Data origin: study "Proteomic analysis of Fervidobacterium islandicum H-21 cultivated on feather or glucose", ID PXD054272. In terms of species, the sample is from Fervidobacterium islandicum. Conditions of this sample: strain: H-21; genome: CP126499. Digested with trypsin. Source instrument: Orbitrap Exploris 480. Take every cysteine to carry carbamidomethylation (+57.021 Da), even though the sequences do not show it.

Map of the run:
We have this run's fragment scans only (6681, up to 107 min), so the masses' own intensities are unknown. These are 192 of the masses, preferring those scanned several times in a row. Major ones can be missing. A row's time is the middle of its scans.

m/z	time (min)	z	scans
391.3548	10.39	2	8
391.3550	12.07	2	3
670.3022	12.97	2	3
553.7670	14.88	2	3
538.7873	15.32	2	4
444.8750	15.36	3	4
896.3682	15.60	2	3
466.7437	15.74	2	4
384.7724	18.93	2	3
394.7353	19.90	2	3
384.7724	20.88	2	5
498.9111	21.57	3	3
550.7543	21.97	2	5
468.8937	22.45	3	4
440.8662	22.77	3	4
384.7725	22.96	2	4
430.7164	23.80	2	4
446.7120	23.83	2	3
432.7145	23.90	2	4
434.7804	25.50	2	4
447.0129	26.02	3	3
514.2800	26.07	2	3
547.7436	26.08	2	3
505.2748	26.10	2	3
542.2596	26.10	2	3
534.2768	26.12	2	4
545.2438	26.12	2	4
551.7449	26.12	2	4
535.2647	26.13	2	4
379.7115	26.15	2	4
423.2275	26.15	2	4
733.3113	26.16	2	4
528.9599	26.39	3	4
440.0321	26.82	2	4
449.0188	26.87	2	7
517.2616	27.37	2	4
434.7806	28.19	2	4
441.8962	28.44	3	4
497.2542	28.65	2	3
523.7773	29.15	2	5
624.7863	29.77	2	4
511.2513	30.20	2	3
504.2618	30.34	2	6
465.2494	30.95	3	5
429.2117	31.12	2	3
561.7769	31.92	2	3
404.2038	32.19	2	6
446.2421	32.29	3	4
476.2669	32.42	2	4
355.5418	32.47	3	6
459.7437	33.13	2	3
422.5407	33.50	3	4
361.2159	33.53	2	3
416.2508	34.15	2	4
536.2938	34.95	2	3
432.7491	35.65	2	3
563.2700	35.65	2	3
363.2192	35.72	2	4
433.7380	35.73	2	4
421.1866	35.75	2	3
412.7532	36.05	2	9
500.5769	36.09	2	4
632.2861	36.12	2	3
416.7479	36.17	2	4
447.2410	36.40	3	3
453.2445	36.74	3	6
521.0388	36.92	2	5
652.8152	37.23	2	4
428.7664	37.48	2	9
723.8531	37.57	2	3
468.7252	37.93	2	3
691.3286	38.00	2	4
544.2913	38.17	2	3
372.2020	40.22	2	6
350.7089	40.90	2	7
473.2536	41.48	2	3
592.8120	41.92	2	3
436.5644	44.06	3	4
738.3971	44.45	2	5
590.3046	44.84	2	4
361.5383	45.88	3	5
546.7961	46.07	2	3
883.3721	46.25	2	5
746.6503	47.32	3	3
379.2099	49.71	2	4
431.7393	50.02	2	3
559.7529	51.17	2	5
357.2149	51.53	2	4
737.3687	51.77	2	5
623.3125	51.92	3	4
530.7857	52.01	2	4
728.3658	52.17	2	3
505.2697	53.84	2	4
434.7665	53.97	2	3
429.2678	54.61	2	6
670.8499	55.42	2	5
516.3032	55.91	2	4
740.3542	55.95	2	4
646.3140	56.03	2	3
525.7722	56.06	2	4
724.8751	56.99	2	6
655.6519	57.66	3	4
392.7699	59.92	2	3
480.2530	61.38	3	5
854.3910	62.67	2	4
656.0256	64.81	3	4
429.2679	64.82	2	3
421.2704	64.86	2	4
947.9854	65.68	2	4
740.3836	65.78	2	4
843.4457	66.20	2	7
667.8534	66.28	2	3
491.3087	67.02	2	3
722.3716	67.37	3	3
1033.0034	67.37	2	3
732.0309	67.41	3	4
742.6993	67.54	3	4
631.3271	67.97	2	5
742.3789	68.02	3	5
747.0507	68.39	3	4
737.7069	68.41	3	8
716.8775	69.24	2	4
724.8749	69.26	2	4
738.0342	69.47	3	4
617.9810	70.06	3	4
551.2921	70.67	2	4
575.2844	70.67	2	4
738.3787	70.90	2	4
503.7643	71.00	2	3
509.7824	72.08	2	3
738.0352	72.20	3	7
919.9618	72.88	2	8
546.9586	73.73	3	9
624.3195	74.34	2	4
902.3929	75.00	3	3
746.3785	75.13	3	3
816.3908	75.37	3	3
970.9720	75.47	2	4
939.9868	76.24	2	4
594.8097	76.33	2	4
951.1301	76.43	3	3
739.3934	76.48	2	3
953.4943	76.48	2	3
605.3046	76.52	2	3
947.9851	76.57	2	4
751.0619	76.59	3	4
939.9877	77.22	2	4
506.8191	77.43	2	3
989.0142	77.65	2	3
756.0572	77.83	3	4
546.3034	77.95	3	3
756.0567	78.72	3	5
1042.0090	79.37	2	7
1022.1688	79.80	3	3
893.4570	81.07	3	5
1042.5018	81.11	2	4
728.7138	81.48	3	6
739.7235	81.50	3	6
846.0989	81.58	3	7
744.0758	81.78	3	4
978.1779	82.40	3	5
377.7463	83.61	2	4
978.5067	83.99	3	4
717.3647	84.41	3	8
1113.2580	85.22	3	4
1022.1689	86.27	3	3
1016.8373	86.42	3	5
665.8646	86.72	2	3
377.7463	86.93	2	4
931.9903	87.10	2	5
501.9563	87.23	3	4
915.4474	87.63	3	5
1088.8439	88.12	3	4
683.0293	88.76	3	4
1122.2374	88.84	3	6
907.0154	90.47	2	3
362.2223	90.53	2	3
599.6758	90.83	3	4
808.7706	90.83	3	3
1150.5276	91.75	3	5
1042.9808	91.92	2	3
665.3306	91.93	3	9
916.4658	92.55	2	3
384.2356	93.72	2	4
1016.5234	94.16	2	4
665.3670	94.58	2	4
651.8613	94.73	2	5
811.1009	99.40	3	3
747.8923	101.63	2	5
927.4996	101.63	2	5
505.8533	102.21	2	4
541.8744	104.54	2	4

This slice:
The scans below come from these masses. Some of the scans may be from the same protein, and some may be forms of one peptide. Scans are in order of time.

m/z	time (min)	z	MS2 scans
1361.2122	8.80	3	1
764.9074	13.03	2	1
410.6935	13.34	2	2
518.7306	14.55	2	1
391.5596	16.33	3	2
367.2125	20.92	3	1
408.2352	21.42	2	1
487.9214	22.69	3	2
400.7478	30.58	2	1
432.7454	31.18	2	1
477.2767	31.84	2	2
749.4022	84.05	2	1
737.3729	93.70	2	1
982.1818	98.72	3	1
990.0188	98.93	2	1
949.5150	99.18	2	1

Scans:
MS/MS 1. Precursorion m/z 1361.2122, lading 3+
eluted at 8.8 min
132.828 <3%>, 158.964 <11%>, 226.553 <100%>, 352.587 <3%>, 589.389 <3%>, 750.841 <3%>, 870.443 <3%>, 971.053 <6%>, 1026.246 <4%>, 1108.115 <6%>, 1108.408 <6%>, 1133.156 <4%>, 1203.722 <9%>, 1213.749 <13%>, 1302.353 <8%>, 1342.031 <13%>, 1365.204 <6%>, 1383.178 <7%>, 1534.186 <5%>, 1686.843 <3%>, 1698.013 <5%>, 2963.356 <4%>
Assigned peaks: none made
Top candidate: no reliable match

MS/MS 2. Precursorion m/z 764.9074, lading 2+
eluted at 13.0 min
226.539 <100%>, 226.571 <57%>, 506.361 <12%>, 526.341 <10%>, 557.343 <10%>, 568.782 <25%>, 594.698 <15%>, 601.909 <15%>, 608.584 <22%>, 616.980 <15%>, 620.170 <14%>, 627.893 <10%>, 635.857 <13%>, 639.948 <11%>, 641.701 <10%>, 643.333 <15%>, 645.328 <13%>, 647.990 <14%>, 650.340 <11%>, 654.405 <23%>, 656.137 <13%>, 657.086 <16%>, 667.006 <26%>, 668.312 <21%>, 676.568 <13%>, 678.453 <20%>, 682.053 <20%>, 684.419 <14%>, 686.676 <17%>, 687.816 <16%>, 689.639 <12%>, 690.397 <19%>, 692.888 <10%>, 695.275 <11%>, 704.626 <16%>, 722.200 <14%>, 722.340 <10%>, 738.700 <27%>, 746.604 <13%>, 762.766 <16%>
Assigned peaks: none made
Top candidate: unidentified

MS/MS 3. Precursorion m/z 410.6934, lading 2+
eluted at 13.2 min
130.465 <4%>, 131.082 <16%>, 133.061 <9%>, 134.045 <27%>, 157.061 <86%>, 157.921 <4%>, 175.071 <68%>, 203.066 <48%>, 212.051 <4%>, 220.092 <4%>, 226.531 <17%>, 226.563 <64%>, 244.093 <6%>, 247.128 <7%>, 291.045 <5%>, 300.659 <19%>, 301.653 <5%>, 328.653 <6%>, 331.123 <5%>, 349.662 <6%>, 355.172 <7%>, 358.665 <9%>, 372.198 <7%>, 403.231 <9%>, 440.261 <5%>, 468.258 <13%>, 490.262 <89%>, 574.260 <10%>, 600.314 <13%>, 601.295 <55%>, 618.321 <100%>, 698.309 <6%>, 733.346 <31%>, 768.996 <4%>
Assigned peaks: {"134.045": "y1", "247.128": "y2", "403.231": "y3", "490.262": "y4", "618.321": "y5", "733.346": "y6", "203.066": "b2", "331.123": "b3", "574.260": "b5", "600.314": "y5-H2O", "601.295": "y5-NH3", "300.659": "y5-H2O^2", "358.665": "y6-NH3^2", "175.071": "a2", "244.093": "internal DQ", "372.198": "internal QSR"}
Top candidate: SDQSRLD [99%]
Source protein: Keratin, type II cytoskeletal 1 (KRT1, P04264, Homo sapiens) (or a close relative), a common contaminant

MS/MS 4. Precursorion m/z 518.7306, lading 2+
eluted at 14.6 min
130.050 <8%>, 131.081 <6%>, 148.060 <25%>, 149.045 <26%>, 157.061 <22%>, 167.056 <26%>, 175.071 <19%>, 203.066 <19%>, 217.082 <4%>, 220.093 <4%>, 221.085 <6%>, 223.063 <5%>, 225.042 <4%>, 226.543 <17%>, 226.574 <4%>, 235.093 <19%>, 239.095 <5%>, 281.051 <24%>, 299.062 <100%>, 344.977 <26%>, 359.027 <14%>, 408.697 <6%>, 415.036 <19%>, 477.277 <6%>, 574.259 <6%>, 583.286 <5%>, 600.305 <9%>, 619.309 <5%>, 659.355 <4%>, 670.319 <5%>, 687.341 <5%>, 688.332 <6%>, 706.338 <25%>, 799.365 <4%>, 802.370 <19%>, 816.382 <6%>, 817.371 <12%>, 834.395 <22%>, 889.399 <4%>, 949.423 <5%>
Against scan 3, this peptide measures about 216.07 Da heavier. Shared peaks include that scan's b2 and b5. Shifted by that mass: that scan's y3 to 619.309 (y5 here), y4 to 706.338 (y6 here), y5 to 834.395 (y7 here), y6 to 949.423 (y8 here).
Assigned peaks: {"148.060": "y1", "235.093": "y2", "619.309": "y5", "706.338": "y6", "834.395": "y7", "949.423": "y8", "203.066": "b2", "574.259": "b5", "687.341": "b6", "802.370": "b7", "889.399": "b8", "130.050": "y1-H2O", "217.082": "y2-H2O", "688.332": "y6-H2O", "816.382": "y7-H2O", "817.371": "y7-NH3", "408.697": "y7-H2O^2", "670.319": "b6-NH3", "175.071": "a2"}
Top candidate: SDQSRLDSE [99%]
Source protein: Keratin, type II cytoskeletal 1 (KRT1, P04264, Homo sapiens) (or a close relative), a common contaminant

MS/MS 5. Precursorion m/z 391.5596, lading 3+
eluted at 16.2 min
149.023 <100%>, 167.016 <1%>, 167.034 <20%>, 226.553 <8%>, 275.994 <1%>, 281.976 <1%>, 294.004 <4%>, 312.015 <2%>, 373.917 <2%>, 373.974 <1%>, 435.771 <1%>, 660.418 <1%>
Assigned peaks: {"435.771": "y8^2"}
Top candidate: STNPLVTQGKK [50%] or none of these [50%]
Source protein: ABC transporter substrate-binding protein (NA23_07540, A0AAI8CMT4), if the peptide is right

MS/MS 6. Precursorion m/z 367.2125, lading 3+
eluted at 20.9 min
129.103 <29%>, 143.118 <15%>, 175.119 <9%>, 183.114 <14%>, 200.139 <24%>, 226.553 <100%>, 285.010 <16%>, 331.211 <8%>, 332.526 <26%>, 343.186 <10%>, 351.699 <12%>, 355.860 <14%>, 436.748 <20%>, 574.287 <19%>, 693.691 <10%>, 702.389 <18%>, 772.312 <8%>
Assigned peaks: {"175.119": "y1", "331.211": "y3", "574.287": "y5", "702.389": "y6", "351.699": "y6^2", "436.748": "y8^2", "343.186": "y6-NH3^2", "200.139": "a2"}
Top candidate: NLGLKENGVR [99%]
Source protein: BMP family ABC transporter substrate-binding protein (NA23_00020, A0AAI8GC18)

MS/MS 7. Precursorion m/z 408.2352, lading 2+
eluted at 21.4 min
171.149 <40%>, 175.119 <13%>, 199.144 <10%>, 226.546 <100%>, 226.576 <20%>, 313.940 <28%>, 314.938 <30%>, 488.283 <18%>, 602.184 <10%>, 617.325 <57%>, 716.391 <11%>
Assigned peaks: {"175.119": "y1", "488.283": "y4", "617.325": "y5", "716.391": "y6", "199.144": "b2", "171.149": "a2"}
Top candidate: VVEAIER [99%]
Source protein: ABC transporter substrate-binding protein (NA23_07540, A0AAI8CMT4)

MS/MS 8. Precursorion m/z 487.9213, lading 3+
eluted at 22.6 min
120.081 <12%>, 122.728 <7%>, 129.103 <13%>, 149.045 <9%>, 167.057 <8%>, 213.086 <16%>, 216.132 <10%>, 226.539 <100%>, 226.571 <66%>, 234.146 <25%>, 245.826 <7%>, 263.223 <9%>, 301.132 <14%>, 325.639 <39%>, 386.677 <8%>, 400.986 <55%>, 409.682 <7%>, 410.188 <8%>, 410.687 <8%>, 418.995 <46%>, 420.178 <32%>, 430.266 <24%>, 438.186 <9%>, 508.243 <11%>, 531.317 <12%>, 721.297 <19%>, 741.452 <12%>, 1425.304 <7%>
Assigned peaks: {"234.146": "y2", "430.266": "y4", "531.317": "y5", "741.452": "y7", "301.132": "b2", "438.186": "b3", "325.639": "b5^2", "721.297": "b6", "409.682": "b7^2", "129.103": "y1-H2O", "216.132": "y2-H2O", "420.178": "b3-H2O", "410.188": "a3"}
Top candidate: HYHPDAPITPVSK [99%]
Source protein: ABC transporter substrate-binding protein (NA23_07540, A0AAI8CMT4)

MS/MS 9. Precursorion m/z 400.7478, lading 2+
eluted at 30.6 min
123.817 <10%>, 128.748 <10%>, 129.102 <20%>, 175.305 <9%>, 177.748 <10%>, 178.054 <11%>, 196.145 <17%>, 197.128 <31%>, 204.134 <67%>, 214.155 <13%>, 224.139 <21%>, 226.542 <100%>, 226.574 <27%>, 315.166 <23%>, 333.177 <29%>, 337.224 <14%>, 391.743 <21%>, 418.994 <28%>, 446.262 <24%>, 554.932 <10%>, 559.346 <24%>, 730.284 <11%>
Assigned peaks: {"204.134": "y2", "333.177": "y3", "446.262": "y4", "559.346": "y5", "129.102": "y1-H2O", "315.166": "y3-H2O", "224.139": "b2-H2O", "337.224": "b3-H2O", "214.155": "a2", "391.743": "p-H2O^2"}
Top candidate: QLIIEGK [80%] or QLLLEGK [20%]
Mass alone cannot separate the I and L versions.
Source protein: BMP family ABC transporter substrate-binding protein (NA23_00020, A0AAI8GC18)

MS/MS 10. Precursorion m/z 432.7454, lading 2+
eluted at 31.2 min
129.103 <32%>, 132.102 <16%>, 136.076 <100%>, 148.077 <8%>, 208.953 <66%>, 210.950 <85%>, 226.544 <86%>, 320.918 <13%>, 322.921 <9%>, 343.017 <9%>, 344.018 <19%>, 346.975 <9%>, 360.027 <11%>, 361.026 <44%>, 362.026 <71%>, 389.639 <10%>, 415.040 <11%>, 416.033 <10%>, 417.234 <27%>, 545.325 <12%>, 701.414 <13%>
Assigned peaks: {"132.102": "y1", "417.234": "y4", "545.325": "y5", "701.414": "y7", "136.076": "imm Y"}
Top candidate: YGVKPSTL [85%] or none of these [15%]
Source protein: ABC transporter substrate-binding protein (NA23_07540, A0AAI8CMT4)

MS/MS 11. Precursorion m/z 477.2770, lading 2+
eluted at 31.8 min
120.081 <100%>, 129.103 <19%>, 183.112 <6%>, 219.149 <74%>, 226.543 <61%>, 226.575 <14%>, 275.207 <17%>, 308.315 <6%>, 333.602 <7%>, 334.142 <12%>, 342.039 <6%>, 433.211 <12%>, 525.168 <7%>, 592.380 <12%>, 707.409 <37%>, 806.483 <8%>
Assigned peaks: {"275.207": "y2", "592.380": "y5", "707.409": "y6", "806.483": "y7", "433.211": "b4", "129.103": "y1-H2O", "219.149": "a2", "334.142": "internal DAF", "120.081": "imm F"}
Top candidate: FVDAFVKK [99%]
Source protein: ABC transporter substrate-binding protein (NA23_07540, A0AAI8CMT4)

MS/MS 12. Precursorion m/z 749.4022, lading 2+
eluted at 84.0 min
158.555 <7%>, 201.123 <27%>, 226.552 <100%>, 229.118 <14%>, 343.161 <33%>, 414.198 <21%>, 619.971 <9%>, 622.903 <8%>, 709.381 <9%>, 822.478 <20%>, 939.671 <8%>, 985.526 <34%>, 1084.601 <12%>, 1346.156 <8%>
Assigned peaks: {"709.381": "y6", "822.478": "y7", "985.526": "y8", "1084.601": "y9", "229.118": "b2", "343.161": "b3", "414.198": "b4", "201.123": "a2"}
Top candidate: DINAVYIYANTLK [99%]
Source protein: 5'-nucleotidase C-terminal domain-containing protein (NA23_05740, A0AAI8CLI5)

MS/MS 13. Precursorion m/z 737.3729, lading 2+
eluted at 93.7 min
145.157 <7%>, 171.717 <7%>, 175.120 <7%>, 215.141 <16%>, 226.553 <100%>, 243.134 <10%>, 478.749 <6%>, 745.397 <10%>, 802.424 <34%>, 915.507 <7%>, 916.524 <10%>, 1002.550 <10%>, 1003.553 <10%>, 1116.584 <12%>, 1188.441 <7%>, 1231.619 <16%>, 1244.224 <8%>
Assigned peaks: {"175.120": "y1", "745.397": "y5", "802.424": "y6", "915.507": "y7", "1002.550": "y8", "1116.584": "y9", "1231.619": "y10", "243.134": "b2", "215.141": "a2", "1003.553": "y8 iso1"}
Top candidate: IEDNSLGYFLFR [99%]
Source protein: Uncharacterized protein (NA23_06040, A0AAI8CLZ5)

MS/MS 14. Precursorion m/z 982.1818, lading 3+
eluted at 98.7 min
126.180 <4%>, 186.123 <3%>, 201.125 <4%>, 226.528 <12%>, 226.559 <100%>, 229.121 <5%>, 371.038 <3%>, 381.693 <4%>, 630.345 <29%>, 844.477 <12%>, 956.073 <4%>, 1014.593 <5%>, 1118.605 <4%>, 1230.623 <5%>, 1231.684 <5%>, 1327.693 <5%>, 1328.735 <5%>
Assigned peaks: {"630.345": "y6", "844.477": "y8", "1014.593": "y10", "1327.693": "y13", "229.121": "b2", "1118.605": "b9", "1231.684": "b10", "201.125": "a2"}
Top candidate: DIYGWKLEILNSANPDTGITIPEISGK [90%]
Source protein: GLUG domain-containing protein (NA23_10010, A0AAI8GDW1)

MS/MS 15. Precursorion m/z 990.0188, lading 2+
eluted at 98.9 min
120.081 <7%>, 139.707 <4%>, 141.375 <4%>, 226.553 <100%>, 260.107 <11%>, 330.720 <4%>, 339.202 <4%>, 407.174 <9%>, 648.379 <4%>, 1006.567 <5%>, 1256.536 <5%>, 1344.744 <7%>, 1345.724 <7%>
Assigned peaks: {"1006.567": "y10", "1344.744": "y13", "260.107": "b2", "407.174": "b3", "339.202": "internal PLQ", "120.081": "imm F"}
Top candidate: VCFIDPLQGTALAEFAVK [60%] or none of these [40%]
Source protein: ABC transporter substrate-binding protein (NA23_07540, A0AAI8CMT4), if the peptide is right

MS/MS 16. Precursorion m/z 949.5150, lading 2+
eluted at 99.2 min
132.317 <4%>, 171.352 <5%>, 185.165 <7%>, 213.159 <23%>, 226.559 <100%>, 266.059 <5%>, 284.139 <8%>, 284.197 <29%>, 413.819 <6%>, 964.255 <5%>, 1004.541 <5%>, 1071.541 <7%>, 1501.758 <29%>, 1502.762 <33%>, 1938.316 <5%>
Assigned peaks: {"1071.541": "y9", "1501.758": "y12", "213.159": "b2", "284.197": "b3", "185.165": "a2", "1502.762": "y12 iso1"}
Top candidate: IVAIPWFTDAGILYYR [90%]
Source protein: ABC transporter substrate-binding protein (NA23_02835, A0AAI8GCU8)

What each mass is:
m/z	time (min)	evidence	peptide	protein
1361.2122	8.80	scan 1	no label	-
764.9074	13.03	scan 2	no label	-
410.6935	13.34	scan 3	SDQSRLD	KRT1 of Homo sapiens (or a close relative), a contaminant
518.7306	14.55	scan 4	SDQSRLDSE	KRT1 of Homo sapiens (or a close relative), a contaminant
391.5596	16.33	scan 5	STNPLVTQGKK (only a guess)	ABC transporter substrate-binding protein (A0AAI8CMT4), if the peptide is right
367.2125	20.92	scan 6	NLGLKENGVR	BMP family ABC transporter substrate-binding protein (A0AAI8GC18)
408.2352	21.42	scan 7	VVEAIER	ABC transporter substrate-binding protein (A0AAI8CMT4)
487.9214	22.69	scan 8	HYHPDAPITPVSK	ABC transporter substrate-binding protein (A0AAI8CMT4)
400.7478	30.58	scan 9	QLIIEGK (I or L uncertain)	BMP family ABC transporter substrate-binding protein (A0AAI8GC18)
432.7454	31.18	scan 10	YGVKPSTL	ABC transporter substrate-binding protein (A0AAI8CMT4)
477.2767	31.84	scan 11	FVDAFVKK	ABC transporter substrate-binding protein (A0AAI8CMT4)
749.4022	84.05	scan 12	DINAVYIYANTLK	5'-nucleotidase C-terminal domain-containing protein (A0AAI8CLI5)
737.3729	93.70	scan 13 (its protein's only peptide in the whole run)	IEDNSLGYFLFR	Uncharacterized protein (A0AAI8CLZ5) (rests on one peptide)
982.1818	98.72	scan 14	DIYGWKLEILNSANPDTGITIPEISGK	GLUG domain-containing protein (A0AAI8GDW1)
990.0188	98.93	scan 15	VCFIDPLQGTALAEFAVK (uncertain)	ABC transporter substrate-binding protein (A0AAI8CMT4), if the peptide is right
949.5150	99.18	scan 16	IVAIPWFTDAGILYYR	ABC transporter substrate-binding protein (A0AAI8GCU8)

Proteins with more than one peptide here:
- Scans 3 and 4: 2 peptides of Keratin, type II cytoskeletal 1 (KRT1, P04264, Homo sapiens), a common contaminant. These scans cover residues 247-255 of its 644 residues.
- Scans 6 and 9: 2 peptides of BMP family ABC transporter substrate-binding protein (NA23_00020, A0AAI8GC18). These scans cover residues 302-311 and 338-344 of its 366 residues.
- Scans 7, 8, 10 and 11: 4 peptides of ABC transporter substrate-binding protein (NA23_07540, A0AAI8CMT4). These scans cover residues 266-278, 280-295 and 306-312 of its 372 residues. Scans 5 and 15 may belong here too.